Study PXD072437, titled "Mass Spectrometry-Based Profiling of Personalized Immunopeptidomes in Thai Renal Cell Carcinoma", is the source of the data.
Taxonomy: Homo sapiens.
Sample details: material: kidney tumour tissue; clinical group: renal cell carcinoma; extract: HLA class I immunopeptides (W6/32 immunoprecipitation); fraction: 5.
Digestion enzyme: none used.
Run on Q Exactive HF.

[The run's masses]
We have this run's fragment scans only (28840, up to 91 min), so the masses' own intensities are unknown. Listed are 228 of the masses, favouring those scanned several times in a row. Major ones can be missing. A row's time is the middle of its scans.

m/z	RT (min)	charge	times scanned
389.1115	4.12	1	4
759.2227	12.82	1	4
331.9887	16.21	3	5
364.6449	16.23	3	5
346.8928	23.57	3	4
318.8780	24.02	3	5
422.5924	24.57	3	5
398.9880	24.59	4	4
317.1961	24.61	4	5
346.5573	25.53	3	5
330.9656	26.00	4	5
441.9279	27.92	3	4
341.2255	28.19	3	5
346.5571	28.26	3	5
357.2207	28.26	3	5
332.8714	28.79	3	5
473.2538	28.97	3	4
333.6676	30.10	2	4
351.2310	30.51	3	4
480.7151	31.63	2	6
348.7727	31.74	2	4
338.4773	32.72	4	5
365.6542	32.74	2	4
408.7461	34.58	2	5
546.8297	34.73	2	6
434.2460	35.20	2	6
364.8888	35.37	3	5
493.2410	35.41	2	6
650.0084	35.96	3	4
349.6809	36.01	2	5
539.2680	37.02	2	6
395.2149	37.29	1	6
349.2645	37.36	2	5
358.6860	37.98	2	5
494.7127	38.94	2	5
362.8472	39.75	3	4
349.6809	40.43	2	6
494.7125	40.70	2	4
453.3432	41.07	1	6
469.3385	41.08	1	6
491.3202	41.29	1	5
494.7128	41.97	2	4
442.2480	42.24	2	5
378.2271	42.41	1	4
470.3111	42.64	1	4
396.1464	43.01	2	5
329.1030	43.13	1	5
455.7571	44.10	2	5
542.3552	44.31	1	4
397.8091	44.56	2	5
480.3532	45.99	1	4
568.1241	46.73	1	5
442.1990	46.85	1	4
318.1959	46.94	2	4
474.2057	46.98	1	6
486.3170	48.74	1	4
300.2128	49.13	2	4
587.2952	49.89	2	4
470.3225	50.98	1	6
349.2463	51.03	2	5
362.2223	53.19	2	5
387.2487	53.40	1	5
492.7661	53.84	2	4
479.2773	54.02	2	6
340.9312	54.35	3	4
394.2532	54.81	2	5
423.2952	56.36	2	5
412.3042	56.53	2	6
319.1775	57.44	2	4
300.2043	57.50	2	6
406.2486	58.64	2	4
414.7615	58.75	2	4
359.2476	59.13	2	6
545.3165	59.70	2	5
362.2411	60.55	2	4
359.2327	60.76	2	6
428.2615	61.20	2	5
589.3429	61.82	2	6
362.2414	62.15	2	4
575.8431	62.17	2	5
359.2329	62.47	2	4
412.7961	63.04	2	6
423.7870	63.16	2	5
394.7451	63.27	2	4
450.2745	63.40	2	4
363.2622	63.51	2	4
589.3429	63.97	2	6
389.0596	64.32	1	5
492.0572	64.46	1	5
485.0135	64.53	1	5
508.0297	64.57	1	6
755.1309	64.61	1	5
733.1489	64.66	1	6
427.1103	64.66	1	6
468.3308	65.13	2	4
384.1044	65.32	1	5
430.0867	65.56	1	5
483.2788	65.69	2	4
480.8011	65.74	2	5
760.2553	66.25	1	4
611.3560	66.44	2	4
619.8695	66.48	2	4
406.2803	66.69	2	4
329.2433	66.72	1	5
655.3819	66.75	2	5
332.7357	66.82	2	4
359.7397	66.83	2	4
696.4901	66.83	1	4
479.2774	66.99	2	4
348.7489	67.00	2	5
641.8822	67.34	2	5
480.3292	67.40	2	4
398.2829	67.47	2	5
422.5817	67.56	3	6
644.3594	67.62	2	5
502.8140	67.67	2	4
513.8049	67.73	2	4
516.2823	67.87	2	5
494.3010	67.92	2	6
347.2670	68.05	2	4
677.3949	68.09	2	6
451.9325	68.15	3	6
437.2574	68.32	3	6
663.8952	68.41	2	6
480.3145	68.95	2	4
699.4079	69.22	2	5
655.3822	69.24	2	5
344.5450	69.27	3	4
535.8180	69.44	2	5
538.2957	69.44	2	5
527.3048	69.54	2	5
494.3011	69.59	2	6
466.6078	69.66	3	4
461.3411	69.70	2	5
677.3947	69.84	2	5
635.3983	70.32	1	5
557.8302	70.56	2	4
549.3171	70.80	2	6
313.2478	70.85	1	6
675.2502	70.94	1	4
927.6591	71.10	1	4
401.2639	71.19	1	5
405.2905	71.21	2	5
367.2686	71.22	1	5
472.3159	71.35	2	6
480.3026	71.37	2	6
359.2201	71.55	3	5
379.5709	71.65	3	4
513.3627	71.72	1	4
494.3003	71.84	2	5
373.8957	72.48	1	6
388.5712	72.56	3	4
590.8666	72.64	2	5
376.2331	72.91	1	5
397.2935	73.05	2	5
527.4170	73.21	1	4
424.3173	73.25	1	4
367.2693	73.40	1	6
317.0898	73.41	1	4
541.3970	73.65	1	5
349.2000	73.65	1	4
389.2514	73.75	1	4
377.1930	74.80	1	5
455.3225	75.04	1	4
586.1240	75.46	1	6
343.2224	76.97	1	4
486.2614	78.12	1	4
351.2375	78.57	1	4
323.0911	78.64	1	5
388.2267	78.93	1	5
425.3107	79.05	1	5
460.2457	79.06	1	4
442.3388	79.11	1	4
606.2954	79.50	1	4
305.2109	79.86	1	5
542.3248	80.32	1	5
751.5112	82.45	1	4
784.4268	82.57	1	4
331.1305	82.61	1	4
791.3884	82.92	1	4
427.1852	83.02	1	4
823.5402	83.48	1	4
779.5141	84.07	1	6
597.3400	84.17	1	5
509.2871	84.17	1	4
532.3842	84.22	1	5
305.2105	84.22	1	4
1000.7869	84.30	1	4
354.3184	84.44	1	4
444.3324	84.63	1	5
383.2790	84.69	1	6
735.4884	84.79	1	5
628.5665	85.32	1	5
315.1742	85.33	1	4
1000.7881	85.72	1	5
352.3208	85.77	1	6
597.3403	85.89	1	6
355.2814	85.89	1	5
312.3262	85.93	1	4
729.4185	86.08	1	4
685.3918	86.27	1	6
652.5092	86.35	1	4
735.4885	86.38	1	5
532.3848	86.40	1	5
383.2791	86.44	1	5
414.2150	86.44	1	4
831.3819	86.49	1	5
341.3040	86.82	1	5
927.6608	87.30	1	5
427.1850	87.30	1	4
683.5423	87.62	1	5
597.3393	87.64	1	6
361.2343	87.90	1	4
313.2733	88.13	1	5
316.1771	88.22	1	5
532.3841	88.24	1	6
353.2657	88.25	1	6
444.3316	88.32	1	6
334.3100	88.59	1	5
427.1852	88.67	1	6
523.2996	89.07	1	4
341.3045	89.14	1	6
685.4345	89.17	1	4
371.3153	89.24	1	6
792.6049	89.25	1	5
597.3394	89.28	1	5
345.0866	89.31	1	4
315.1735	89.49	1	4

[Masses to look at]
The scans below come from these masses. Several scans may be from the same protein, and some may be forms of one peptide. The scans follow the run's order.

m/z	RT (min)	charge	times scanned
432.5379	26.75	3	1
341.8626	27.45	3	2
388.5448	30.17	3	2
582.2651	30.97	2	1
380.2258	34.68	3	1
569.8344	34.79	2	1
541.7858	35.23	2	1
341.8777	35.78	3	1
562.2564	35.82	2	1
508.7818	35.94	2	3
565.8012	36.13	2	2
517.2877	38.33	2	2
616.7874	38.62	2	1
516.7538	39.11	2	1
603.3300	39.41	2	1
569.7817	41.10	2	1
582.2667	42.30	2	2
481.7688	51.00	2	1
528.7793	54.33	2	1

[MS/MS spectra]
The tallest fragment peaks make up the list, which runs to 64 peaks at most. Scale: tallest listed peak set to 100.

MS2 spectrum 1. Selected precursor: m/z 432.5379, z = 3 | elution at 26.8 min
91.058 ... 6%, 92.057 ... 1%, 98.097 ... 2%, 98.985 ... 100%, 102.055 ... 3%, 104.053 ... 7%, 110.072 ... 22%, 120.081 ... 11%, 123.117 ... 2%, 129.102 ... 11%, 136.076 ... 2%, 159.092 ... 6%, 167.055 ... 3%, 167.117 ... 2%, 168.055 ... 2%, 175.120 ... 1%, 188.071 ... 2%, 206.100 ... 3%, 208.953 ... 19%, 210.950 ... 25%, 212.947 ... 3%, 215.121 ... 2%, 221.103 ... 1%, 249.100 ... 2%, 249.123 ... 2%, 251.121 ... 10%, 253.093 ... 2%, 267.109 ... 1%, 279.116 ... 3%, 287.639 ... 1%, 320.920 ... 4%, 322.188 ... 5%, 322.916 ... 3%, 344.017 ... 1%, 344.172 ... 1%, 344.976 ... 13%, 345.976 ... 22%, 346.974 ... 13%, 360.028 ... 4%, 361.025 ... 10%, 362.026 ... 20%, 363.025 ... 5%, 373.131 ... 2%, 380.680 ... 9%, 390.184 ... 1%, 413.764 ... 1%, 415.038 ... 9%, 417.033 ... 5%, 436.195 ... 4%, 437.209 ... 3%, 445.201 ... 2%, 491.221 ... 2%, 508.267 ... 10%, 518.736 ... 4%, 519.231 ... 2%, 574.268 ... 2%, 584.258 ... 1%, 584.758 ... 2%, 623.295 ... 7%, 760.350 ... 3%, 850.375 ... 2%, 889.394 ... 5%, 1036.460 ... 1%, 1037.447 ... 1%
Ion assignments:
508.27: y(3)
623.30: y(4)
760.35: y(5)
380.68: y(5)^2
889.39: y(6)
445.20: y(6)^2
1036.46: y(7)
518.74: y(7)^2
584.26: y(8)^2
344.17: y(2)-NH3
436.20: y(6)-H2O^2
390.18: b(3)-NH3
519.23: b(4)-NH3
102.06: immonium E
104.05: immonium M
110.07: immonium H
120.08: immonium F
159.09: immonium W
584.76: y(8)^2 iso1
Peptide call: KMFEHDFRW, probability 99%
Protein: Versican core protein (VCAN, P13611)

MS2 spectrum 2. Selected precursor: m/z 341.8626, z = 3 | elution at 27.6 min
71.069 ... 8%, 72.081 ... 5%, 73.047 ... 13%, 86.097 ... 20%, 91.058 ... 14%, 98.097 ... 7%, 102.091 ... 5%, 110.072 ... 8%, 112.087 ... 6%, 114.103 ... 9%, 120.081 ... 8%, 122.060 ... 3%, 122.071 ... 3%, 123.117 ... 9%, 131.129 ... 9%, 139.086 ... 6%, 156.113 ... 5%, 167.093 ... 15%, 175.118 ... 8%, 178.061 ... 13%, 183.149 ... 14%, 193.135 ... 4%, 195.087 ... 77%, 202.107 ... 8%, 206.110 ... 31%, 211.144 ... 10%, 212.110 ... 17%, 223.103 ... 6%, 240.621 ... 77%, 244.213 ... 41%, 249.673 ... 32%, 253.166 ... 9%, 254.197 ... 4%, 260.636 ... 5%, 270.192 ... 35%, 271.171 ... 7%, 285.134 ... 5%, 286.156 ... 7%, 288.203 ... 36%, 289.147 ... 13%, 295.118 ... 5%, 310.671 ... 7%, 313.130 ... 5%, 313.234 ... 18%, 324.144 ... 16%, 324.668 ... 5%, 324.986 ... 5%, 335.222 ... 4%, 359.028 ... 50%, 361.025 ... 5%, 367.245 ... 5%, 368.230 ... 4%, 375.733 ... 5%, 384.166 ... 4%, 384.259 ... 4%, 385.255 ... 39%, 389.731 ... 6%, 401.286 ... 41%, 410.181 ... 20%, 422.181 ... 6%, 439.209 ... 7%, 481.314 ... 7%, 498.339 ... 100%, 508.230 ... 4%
Ion assignments:
288.20: y(2)
401.29: y(3)
498.34: y(4)
249.67: y(4)^2
195.09: b(2)
439.21: b(4)
270.19: y(2)-H2O
384.26: y(3)-NH3
481.31: y(4)-NH3
324.14: b(3)-H2O
508.23: b(5)-H2O
167.09: a(2)
367.25: internal PIR
86.10: immonium L/I
110.07: immonium H
112.09: immonium R-NH3
120.08: immonium F
Peptide call: GHFPSPIRL, probability 99%
Protein: DNA polymerase delta catalytic subunit (POLD1, P28340)

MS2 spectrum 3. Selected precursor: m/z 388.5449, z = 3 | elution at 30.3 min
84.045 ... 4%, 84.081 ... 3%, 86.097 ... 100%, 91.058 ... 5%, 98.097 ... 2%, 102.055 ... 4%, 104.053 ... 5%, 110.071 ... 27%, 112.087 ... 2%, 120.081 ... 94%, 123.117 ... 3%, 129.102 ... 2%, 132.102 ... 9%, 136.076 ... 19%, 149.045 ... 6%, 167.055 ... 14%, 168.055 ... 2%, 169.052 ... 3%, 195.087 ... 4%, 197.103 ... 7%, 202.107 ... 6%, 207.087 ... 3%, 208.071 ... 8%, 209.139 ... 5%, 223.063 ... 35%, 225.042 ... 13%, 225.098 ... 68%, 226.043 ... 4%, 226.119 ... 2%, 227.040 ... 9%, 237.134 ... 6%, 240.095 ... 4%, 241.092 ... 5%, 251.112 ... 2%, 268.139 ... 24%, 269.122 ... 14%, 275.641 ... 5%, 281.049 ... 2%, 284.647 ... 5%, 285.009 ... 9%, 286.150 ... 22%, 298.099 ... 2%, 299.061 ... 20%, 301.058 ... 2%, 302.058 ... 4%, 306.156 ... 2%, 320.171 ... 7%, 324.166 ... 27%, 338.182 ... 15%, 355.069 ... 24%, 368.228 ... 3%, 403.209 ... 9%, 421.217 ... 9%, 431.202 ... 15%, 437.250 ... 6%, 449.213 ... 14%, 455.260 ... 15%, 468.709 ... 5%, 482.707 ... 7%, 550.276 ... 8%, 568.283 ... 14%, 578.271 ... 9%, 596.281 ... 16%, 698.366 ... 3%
Ion assignments:
132.10: y(1)
368.23: y(3)
455.26: y(4)
286.15: b(2)
449.21: b(3)
596.28: b(4)
437.25: y(4)-H2O
268.14: b(2)-H2O
269.12: b(2)-NH3
431.20: b(3)-H2O
578.27: b(4)-H2O
102.06: a(1)
421.22: a(3)
568.28: a(4)
197.10: internal SH-CO
207.09: internal SH-H2O
209.14: internal HV-CO
225.10: internal SH
237.13: internal HV
306.16: internal SHV-H2O
320.17: internal RY
324.17: internal SHV
338.18: internal ISH
84.05: immonium E-H2O
86.10: immonium L/I
110.07: immonium H
112.09: immonium R-NH3
120.08: immonium F
136.08: immonium Y
Peptide call: ERYFISHVL, probability 99%
Protein: Ribonucleoside-diphosphate reductase subunit M2 (RRM2, P31350)

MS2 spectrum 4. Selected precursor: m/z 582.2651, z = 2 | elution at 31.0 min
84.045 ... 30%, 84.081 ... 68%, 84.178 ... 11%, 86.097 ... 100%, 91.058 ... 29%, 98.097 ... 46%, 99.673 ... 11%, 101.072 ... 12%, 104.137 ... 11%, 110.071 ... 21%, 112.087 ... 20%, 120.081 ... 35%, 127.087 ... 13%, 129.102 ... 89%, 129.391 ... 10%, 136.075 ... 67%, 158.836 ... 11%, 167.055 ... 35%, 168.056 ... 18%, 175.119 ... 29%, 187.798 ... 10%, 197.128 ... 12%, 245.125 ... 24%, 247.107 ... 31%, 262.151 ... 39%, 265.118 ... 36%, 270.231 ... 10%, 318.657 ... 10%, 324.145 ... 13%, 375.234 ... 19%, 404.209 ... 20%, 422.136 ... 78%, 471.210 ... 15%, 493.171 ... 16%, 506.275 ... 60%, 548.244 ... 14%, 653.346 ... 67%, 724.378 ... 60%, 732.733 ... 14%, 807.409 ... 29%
Ion assignments:
175.12: y(1)
262.15: y(2)
375.23: y(3)
506.28: y(4)
653.35: y(5)
724.38: y(6)
245.13: y(2)-NH3
422.14: b(3)-H2O
493.17: b(4)-H2O
265.12: a(2)
84.05: immonium E-H2O
86.10: immonium L/I
112.09: immonium R-NH3
120.08: immonium F
136.08: immonium Y
Peptide call: EYM(+15.99)AFMISR, probability 99%
Protein: Spectrin alpha chain, non-erythrocytic 1 (SPTAN1, Q13813)

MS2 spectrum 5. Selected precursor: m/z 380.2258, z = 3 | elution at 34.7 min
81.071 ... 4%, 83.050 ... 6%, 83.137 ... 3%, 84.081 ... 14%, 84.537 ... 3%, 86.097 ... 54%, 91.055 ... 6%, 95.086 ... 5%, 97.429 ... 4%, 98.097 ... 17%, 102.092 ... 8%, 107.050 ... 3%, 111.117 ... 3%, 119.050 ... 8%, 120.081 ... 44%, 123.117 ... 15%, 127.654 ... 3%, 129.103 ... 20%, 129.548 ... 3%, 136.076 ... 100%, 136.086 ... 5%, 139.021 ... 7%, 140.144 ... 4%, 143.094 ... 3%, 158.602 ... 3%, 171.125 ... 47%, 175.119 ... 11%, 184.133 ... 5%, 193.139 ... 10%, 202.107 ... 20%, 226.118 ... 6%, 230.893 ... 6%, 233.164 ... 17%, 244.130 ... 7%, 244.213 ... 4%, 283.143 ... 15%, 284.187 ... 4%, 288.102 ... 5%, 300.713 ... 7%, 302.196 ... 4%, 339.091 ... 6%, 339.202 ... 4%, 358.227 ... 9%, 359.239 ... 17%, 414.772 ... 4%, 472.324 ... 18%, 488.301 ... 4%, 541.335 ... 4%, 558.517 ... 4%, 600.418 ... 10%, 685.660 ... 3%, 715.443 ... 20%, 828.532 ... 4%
Ion assignments:
175.12: y(1)
359.24: y(3)
472.32: y(4)
600.42: y(5)
300.71: y(5)^2
715.44: y(6)
358.23: y(6)^2
828.53: y(7)
414.77: y(7)^2
488.30: y(8)^2
283.14: a(2)
244.13: internal DK
84.08: immonium K-NH3
86.10: immonium L/I
120.08: immonium F
136.08: immonium Y
Peptide call: YFIDKLALR, probability 99%
Protein: DNA topoisomerase I, mitochondrial (TOP1MT, Q969P6) (or a close relative)

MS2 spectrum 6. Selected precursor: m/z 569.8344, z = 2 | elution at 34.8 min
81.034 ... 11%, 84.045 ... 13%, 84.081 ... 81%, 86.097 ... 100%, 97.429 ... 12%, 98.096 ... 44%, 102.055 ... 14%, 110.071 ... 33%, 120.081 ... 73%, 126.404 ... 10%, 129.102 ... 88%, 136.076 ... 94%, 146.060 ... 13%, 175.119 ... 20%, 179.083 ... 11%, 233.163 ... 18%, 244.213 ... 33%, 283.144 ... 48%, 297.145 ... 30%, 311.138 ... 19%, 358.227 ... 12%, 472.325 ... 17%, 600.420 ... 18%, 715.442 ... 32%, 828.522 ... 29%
Same neutral mass as scan 5, at another charge and at about the same time. Recurring here: scan 5's y(1), y(4), y(5), y(6), y(6)^2 and y(7).
Ion assignments:
175.12: y(1)
472.33: y(4)
600.42: y(5)
715.44: y(6)
358.23: y(6)^2
828.52: y(7)
311.14: b(2)
283.14: a(2)
84.08: immonium K-NH3
86.10: immonium L/I
120.08: immonium F
136.08: immonium Y
Peptide call: YFIDKLALR, probability 99%
Protein: DNA topoisomerase I, mitochondrial (TOP1MT, Q969P6) (or a close relative)

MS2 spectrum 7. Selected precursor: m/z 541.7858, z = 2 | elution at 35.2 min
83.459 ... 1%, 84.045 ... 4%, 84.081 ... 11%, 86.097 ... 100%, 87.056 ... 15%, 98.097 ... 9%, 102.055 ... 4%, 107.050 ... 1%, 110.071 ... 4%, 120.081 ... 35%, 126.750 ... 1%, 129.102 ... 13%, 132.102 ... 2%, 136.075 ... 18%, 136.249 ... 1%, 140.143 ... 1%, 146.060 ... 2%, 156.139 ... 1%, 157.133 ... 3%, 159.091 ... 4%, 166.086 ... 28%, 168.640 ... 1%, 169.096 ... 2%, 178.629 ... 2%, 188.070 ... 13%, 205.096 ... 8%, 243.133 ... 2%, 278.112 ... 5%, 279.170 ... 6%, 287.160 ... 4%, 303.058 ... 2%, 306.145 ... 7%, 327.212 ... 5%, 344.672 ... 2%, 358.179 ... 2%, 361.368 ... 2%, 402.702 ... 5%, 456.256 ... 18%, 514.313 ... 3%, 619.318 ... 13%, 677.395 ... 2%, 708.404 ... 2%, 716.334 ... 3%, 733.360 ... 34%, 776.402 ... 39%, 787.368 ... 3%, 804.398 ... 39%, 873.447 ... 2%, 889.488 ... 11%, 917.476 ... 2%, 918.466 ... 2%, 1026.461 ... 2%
Ion assignments:
166.09: y(1)
279.17: y(2)
327.21: b(3)
456.26: b(4)
619.32: b(5)
733.36: b(6)
804.40: b(7)
402.70: b(7)^2
917.48: b(8)
716.33: b(6)-NH3
358.18: b(6)-H2O^2
787.37: b(7)-NH3
776.40: a(7)
889.49: a(8)
278.11: internal YN
84.05: immonium E-H2O
86.10: immonium L/I
87.06: immonium N
102.06: immonium E
120.08: immonium F
136.08: immonium Y
Peptide call: RAVEYNALF, probability 99%
Protein: AP-1 complex subunit gamma-1 (AP1G1, O43747)

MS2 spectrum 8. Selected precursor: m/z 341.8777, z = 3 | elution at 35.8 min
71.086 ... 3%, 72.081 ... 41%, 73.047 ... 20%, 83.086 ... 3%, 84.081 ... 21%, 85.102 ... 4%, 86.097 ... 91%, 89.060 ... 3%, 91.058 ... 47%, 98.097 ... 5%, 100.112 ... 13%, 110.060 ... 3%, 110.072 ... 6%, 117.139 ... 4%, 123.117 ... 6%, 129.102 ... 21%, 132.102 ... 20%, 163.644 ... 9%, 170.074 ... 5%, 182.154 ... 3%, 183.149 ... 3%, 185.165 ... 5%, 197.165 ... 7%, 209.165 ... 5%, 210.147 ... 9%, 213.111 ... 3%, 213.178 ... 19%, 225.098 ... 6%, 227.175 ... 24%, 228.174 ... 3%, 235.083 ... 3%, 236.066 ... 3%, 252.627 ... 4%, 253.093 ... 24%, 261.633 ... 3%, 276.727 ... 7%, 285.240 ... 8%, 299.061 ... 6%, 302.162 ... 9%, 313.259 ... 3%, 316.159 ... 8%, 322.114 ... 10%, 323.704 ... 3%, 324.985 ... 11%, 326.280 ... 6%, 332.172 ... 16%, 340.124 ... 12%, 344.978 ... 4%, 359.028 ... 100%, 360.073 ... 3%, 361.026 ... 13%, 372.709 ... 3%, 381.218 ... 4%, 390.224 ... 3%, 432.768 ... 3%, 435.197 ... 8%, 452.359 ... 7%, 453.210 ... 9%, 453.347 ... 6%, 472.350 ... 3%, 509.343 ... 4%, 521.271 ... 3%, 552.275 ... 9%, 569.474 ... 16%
Ion assignments:
132.10: y(1)
472.35: y(4)
253.09: b(2)
340.12: b(3)
453.21: b(4)
552.28: b(5)
390.22: b(7)^2
227.18: y(2)-H2O
235.08: b(2)-H2O
322.11: b(3)-H2O
435.20: b(4)-H2O
381.22: b(7)-H2O^2
225.10: a(2)
72.08: immonium V
84.08: immonium K-NH3
86.10: immonium L/I
110.07: immonium H
Peptide call: DHSLVKVLL, probability 99%
Protein: 2-5A-dependent ribonuclease (RNASEL, Q05823)

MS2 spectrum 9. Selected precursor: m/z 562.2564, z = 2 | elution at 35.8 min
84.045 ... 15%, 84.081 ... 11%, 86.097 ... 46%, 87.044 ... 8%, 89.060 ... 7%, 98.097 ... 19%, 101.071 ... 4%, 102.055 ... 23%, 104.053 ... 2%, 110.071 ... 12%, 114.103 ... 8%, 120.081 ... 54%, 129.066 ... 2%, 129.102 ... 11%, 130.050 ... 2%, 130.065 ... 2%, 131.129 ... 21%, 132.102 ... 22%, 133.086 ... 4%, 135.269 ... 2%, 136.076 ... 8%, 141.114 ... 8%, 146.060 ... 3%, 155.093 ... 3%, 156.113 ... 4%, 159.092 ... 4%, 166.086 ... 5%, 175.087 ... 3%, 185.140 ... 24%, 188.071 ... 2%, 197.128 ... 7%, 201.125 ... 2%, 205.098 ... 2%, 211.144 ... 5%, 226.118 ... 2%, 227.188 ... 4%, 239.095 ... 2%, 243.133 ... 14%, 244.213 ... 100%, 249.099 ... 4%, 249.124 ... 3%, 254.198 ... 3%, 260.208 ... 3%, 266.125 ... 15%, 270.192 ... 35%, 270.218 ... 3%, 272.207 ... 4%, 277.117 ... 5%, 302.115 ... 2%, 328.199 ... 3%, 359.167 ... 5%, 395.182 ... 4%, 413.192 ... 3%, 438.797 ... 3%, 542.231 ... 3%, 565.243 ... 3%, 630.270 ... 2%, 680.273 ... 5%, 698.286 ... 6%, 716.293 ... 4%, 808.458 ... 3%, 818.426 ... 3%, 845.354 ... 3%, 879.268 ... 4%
Ion assignments:
132.10: y(1)
266.13: b(2)
413.19: b(3)
542.23: b(4)
716.29: b(6)
243.13: y(2)-H2O
249.10: b(2)-NH3
395.18: b(3)-H2O
698.29: b(6)-H2O
845.35: b(7)-H2O
84.05: immonium E-H2O
86.10: immonium L/I
101.07: immonium Q
102.06: immonium E
110.07: immonium H
120.08: immonium F
Peptide call: HQFESSFEL, probability 85% or anything else, probability 15%
Protein: Mitogen-activated protein kinase kinase kinase 5 (MAP3K5, Q99683)

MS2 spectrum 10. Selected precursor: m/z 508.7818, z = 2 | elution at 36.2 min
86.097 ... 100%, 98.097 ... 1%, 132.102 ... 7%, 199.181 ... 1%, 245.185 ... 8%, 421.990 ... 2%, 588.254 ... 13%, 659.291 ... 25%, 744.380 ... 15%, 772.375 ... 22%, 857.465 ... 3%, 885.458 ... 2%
Ion assignments:
132.10: y(1)
245.19: y(2)
588.25: b(5)
659.29: b(6)
772.38: b(7)
885.46: b(8)
744.38: a(7)
857.47: a(8)
86.10: immonium L/I
Peptide call: NRMADAIIL, probability 95%
Protein: Protein transport protein Sec31A (SEC31A, O94979)

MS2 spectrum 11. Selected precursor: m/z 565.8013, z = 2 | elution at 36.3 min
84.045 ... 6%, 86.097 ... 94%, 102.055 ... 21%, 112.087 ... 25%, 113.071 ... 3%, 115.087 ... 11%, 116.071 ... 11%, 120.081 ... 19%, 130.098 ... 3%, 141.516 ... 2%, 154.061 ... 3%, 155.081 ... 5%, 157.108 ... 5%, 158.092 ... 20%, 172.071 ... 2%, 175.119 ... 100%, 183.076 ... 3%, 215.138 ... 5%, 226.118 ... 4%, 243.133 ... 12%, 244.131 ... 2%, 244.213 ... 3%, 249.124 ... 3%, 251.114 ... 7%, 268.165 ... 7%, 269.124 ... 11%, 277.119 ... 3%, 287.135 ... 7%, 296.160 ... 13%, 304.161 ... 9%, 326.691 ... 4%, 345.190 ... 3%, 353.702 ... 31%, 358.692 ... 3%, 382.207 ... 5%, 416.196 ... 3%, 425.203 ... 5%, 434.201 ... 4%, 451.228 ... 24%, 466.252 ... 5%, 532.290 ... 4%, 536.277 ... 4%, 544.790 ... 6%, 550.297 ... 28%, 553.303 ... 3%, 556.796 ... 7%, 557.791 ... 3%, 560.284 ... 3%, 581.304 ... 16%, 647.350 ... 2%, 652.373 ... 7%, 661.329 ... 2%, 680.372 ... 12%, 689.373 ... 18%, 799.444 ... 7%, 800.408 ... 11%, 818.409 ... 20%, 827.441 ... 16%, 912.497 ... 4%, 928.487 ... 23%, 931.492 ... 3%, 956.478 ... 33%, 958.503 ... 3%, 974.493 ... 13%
Ion assignments:
175.12: y(1)
304.16: y(2)
451.23: y(3)
550.30: y(4)
353.70: y(5)^2
183.08: b(2)
296.16: b(3)
425.20: b(4)
581.30: b(5)
680.37: b(6)
827.44: b(7)
956.48: b(8)
157.11: y(1)-H2O
158.09: y(1)-NH3
287.14: y(2)-NH3
434.20: y(3)-NH3
532.29: y(4)-H2O
689.37: y(5)-NH3
345.19: y(5)-NH3^2
818.41: y(6)-NH3
931.49: y(7)-NH3
466.25: y(7)-NH3^2
84.05: a(1)
155.08: a(2)
268.17: a(3)
652.37: a(6)
799.44: a(7)
928.49: a(8)
556.80: parent-H2O^2
215.14: internal LE-CO
243.13: internal LE
249.12: internal FE-CO
277.12: internal FE
86.10: immonium L/I
102.06: immonium E
112.09: immonium R-NH3
120.08: immonium F
Peptide call: (-17.03)-QALERVFER, probability 99%
Protein: Paired mesoderm homeobox protein 1 (PRRX1, P54821) (or a close relative)

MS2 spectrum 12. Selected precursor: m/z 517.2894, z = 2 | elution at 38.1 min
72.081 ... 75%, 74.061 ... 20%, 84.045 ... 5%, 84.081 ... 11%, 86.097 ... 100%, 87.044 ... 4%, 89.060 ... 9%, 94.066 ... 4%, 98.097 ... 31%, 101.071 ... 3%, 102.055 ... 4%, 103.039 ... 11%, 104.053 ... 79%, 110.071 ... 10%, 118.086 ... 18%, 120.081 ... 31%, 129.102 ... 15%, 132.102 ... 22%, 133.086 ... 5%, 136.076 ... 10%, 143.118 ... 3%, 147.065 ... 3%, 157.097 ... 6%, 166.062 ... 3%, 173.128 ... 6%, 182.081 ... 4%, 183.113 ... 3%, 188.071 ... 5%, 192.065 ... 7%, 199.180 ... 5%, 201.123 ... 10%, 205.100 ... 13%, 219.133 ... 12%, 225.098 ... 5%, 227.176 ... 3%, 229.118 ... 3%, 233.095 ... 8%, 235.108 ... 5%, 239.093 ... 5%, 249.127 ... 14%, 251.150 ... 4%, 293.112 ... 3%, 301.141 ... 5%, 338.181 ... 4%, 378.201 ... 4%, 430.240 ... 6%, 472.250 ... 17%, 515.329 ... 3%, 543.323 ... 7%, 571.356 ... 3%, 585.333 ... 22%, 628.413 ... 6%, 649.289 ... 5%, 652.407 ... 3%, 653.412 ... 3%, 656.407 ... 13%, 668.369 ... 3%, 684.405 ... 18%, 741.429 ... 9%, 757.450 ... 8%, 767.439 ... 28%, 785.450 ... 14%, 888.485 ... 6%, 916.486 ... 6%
Ion assignments:
118.09: y(1)
249.13: y(2)
472.25: b(4)
585.33: b(5)
684.41: b(6)
785.45: b(7)
916.49: b(8)
767.44: b(7)-H2O
74.06: a(1)
656.41: a(6)
757.45: a(7)
173.13: internal VT-CO
183.11: internal VT-H2O
201.12: internal VT
205.10: internal TM-CO
229.12: internal DL
233.10: internal TM
72.08: immonium V
86.10: immonium L/I
104.05: immonium M
Peptide call: TRVDLVTMV, probability 98%
Protein: Glutamine-dependent NAD(+) synthetase (NADSYN1, Q6IA69)

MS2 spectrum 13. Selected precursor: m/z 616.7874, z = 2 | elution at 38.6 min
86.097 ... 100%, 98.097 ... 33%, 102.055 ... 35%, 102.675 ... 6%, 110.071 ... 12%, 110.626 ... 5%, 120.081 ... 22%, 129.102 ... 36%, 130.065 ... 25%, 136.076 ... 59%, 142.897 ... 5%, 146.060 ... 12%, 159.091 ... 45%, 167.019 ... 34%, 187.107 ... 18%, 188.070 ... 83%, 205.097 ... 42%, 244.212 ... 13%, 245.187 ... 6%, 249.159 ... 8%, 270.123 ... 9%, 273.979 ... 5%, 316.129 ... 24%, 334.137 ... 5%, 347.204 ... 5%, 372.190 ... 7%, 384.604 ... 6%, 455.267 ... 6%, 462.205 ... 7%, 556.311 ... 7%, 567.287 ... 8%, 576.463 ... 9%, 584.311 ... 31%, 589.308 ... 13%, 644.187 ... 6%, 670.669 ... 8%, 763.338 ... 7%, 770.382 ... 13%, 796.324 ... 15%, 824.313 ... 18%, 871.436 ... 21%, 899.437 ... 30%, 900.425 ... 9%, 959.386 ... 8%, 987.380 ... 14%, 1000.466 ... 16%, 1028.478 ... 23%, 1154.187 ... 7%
Ion assignments:
205.10: y(1)
334.14: y(2)
455.27: b(4)
584.31: b(5)
770.38: b(6)
899.44: b(7)
1028.48: b(8)
316.13: y(2)-H2O
567.29: b(5)-NH3
871.44: a(7)
86.10: immonium L/I
102.06: immonium E
159.09: immonium W
Peptide call: RIANEWEEW, probability 99%
Protein: EVI5-like protein (EVI5L, Q96CN4)

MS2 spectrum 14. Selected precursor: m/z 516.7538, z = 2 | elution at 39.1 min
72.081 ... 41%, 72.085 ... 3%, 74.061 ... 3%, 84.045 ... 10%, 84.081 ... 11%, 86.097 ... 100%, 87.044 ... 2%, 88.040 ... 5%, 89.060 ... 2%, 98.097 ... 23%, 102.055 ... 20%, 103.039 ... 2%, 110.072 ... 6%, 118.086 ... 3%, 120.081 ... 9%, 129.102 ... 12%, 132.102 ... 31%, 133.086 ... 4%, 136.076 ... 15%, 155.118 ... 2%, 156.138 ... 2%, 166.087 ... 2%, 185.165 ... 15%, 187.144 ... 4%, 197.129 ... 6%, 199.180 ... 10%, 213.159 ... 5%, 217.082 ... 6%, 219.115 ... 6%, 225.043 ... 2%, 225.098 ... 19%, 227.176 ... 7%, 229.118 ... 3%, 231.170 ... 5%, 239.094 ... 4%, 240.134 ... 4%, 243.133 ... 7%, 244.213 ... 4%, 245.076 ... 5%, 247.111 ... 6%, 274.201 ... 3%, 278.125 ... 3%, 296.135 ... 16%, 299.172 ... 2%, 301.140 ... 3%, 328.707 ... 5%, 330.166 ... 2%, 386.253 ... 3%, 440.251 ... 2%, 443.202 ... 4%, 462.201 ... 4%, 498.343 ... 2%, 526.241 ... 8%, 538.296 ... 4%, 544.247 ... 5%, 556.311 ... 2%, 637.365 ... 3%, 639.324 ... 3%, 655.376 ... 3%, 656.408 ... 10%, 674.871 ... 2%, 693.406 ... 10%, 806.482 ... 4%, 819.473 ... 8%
Ion assignments:
132.10: y(1)
225.10: b(2)
296.14: b(3)
443.20: b(4)
544.25: b(5)
243.13: y(2)-H2O
278.13: b(3)-H2O
526.24: b(5)-H2O
639.32: b(6)-H2O
330.17: internal TLD
74.06: immonium T
84.05: immonium E-H2O
86.10: immonium L/I
88.04: immonium D
102.06: immonium E
110.07: immonium H
120.08: immonium F
Peptide call: SHAFTLDEL, probability 98%
Protein: Melanotransferrin (MELTF, P08582)

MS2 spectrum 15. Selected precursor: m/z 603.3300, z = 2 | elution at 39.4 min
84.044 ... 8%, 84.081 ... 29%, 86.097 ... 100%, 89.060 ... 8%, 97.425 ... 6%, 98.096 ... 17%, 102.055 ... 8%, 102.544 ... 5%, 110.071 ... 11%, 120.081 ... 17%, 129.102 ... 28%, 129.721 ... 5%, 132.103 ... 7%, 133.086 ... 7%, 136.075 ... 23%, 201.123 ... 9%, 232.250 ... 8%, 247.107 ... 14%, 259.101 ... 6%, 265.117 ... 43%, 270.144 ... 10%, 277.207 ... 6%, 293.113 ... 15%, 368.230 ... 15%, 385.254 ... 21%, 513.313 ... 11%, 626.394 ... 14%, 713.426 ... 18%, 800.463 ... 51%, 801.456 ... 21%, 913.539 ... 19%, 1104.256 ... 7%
Ion assignments:
132.10: y(1)
385.25: y(3)
513.31: y(4)
626.39: y(5)
713.43: y(6)
800.46: y(7)
913.54: y(8)
293.11: b(2)
368.23: y(3)-NH3
102.06: a(1)
265.12: a(2)
201.12: internal LS
84.04: immonium E-H2O
86.10: immonium L/I
136.08: immonium Y
Peptide call: EYLSSLQPRL, probability 99%
Protein: THO complex subunit 5 (THOC5, Q13769)

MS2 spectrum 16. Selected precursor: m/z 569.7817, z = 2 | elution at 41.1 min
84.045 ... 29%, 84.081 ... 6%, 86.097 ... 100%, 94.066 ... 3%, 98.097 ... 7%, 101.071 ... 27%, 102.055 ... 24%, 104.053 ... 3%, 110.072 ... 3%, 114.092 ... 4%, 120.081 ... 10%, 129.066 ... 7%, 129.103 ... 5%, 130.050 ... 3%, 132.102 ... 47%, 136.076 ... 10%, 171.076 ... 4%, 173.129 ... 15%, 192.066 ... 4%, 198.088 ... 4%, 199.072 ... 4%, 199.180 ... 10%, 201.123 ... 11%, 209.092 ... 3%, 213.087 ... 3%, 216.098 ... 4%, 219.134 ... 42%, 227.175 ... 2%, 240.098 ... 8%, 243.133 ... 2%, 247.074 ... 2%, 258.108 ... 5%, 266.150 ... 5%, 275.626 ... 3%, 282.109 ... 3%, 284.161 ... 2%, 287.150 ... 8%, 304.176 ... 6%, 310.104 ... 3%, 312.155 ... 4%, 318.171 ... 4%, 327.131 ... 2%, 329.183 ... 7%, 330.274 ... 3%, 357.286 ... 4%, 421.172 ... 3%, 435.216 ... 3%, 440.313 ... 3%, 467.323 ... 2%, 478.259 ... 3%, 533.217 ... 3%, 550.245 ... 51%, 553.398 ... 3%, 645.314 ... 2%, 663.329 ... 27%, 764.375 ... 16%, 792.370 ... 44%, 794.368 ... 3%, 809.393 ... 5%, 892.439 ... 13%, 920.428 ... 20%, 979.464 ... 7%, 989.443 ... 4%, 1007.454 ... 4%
Ion assignments:
132.10: y(1)
219.13: y(2)
304.18: b(2)
435.22: b(3)
550.25: b(4)
275.63: b(4)^2
663.33: b(5)
792.37: b(6)
920.43: b(7)
1007.45: b(8)
114.09: y(1)-H2O
201.12: y(2)-H2O
329.18: y(3)-H2O
287.15: b(2)-NH3
533.22: b(4)-NH3
645.31: b(5)-H2O
989.44: b(8)-H2O
764.38: a(6)
892.44: a(7)
979.46: a(8)
198.09: internal QS-H2O
216.10: internal QS
240.10: internal EQ-H2O
243.13: internal IE
247.07: internal MD
258.11: internal EQ
84.05: immonium E-H2O
86.10: immonium L/I
101.07: immonium Q
102.06: immonium E
104.05: immonium M
120.08: immonium F
Peptide call: FRMDIEQSL, probability 99%
Protein: SWI/SNF-related matrix-associated actin-dependent regulator of chromatin subfamily A member 1 (SMARCA1, P28370)

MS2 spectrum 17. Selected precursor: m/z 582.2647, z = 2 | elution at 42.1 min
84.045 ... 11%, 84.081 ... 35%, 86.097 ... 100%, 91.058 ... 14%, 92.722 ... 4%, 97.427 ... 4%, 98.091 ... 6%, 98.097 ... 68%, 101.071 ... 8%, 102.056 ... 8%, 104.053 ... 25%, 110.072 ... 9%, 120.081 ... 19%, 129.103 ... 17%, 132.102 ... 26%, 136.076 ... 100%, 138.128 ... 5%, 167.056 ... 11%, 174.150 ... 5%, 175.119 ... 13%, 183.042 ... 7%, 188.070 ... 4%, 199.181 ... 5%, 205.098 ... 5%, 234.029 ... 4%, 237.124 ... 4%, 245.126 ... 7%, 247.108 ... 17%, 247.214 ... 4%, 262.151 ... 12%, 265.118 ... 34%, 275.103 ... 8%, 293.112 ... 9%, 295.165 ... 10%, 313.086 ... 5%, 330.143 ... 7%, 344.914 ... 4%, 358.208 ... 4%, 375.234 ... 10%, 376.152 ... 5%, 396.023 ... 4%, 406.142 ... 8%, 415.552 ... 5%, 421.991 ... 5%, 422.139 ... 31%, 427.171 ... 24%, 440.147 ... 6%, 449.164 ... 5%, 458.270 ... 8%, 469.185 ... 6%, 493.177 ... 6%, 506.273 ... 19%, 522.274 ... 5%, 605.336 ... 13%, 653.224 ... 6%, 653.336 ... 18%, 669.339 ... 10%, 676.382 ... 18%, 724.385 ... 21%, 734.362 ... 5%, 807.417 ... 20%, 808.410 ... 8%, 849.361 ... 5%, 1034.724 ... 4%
Same precursor as scan 4, but 11 min later. Shared peaks include that scan's y(1), y(2), y(3), y(4), y(5) and y(6).
Ion assignments:
175.12: y(1)
262.15: y(2)
375.23: y(3)
506.27: y(4)
653.34: y(5)
724.39: y(6)
293.11: b(2)
440.15: b(3)
245.13: y(2)-NH3
358.21: y(3)-NH3
807.42: y(7)-CH4SO
275.10: b(2)-H2O
376.15: b(3)-CH4SO
422.14: b(3)-H2O
493.18: b(4)-H2O
102.06: a(1)
265.12: a(2)
84.05: immonium E-H2O
86.10: immonium L/I
104.05: immonium M
120.08: immonium F
136.08: immonium Y
Peptide call: EYM(+15.99)AFMISR, probability 99%
Protein: Spectrin alpha chain, non-erythrocytic 1 (SPTAN1, Q13813)

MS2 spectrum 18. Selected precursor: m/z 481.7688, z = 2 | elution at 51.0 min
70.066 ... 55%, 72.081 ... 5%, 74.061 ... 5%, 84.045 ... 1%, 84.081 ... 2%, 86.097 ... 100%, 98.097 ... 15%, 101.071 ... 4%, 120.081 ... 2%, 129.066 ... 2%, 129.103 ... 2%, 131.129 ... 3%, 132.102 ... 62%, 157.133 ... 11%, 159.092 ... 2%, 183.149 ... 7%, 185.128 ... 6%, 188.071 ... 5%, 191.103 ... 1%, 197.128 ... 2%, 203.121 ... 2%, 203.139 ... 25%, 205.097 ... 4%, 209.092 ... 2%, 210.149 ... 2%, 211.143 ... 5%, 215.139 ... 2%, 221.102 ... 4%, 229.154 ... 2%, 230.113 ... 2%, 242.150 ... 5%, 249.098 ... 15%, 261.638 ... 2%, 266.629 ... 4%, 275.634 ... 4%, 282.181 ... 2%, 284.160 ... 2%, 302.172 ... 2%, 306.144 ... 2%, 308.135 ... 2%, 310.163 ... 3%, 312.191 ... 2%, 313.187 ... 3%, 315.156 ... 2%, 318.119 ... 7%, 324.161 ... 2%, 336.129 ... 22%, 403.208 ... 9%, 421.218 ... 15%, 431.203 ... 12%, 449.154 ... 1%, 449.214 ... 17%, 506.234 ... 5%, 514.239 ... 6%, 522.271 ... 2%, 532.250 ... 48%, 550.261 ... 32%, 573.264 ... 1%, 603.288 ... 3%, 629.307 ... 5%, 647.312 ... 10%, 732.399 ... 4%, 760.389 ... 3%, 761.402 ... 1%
Ion assignments:
132.10: y(1)
203.14: y(2)
249.10: b(2)
336.13: b(3)
449.21: b(4)
550.26: b(5)
275.63: b(5)^2
647.31: b(6)
324.16: b(6)^2
185.13: y(2)-H2O
318.12: b(3)-H2O
431.20: b(4)-H2O
532.25: b(5)-H2O
266.63: b(5)-H2O^2
629.31: b(6)-H2O
315.16: b(6)-H2O^2
84.05: a(1)
221.10: a(2)
308.14: a(3)
421.22: a(4)
183.15: internal PL-CO
197.13: internal IT-H2O
211.14: internal PL
215.14: internal IT
282.18: internal PLA
284.16: internal SIT-H2O
302.17: internal SIT
312.19: internal ITP
70.07: immonium P
74.06: immonium T
86.10: immonium L/I
101.07: immonium Q
Peptide call: (-17.03)-QHSITPLAL, probability 99%
Protein: Tensin-3 (TNS3, Q68CZ2)

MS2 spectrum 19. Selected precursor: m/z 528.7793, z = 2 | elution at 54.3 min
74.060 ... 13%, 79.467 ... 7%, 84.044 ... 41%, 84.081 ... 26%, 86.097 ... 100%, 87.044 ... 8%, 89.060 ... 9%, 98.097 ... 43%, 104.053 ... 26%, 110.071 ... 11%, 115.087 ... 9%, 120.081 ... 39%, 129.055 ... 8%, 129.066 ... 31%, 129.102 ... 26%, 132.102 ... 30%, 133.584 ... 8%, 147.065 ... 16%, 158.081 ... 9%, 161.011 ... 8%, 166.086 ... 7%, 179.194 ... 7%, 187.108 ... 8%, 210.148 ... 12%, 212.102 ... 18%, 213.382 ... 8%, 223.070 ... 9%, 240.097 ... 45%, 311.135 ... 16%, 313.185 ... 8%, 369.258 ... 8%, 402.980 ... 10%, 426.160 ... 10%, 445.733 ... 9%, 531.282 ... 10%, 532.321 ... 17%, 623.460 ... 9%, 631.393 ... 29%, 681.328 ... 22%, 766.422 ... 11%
Ion assignments:
132.10: y(1)
532.32: y(4)
631.39: y(5)
240.10: b(2)
311.14: b(3)
426.16: b(4)
681.33: b(6)
223.07: b(2)-NH3
84.04: a(1)
212.10: a(2)
369.26: internal VRL
86.10: immonium L/I
104.05: immonium M
Peptide call: (-17.03)-QQADVRLML, probability 99%
Protein: Fanconi anemia group I protein (FANCI, Q9NVI1)

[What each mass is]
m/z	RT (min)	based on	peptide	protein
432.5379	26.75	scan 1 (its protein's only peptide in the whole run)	KMFEHDFRW	VCAN (rests on one peptide)
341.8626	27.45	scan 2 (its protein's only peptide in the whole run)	GHFPSPIRL	POLD1 (rests on one peptide)
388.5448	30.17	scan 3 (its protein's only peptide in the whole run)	ERYFISHVL	RRM2 (rests on one peptide)
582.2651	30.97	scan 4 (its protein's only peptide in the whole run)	EYM(+15.99)AFMISR	SPTAN1 (rests on one peptide)
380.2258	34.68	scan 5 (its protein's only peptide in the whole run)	YFIDKLALR	TOP1MT (or a close relative) (rests on one peptide)
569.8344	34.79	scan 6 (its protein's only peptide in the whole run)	YFIDKLALR	TOP1MT (or a close relative) (rests on one peptide)
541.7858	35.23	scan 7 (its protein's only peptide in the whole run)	RAVEYNALF	AP1G1 (rests on one peptide)
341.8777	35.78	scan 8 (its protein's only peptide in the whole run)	DHSLVKVLL	RNASEL (rests on one peptide)
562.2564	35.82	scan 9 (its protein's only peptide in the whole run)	HQFESSFEL	MAP3K5 (rests on one peptide)
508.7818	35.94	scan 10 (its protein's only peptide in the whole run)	NRMADAIIL	SEC31A (rests on one peptide)
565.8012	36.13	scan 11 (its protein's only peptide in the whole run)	(-17.03)-QALERVFER	PRRX1 (or a close relative) (rests on one peptide)
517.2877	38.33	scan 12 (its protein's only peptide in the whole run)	TRVDLVTMV	NADSYN1 (rests on one peptide)
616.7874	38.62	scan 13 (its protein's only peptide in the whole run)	RIANEWEEW	EVI5L (rests on one peptide)
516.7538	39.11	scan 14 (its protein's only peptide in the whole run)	SHAFTLDEL	MELTF (rests on one peptide)
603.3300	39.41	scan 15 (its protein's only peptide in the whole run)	EYLSSLQPRL	THOC5 (rests on one peptide)
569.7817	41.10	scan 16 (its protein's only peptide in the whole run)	FRMDIEQSL	SMARCA1 (rests on one peptide)
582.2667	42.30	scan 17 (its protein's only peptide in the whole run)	EYM(+15.99)AFMISR	SPTAN1 (rests on one peptide)
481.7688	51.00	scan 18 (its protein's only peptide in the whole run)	(-17.03)-QHSITPLAL	TNS3 (rests on one peptide)
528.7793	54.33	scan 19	(-17.03)-QQADVRLML	FANCI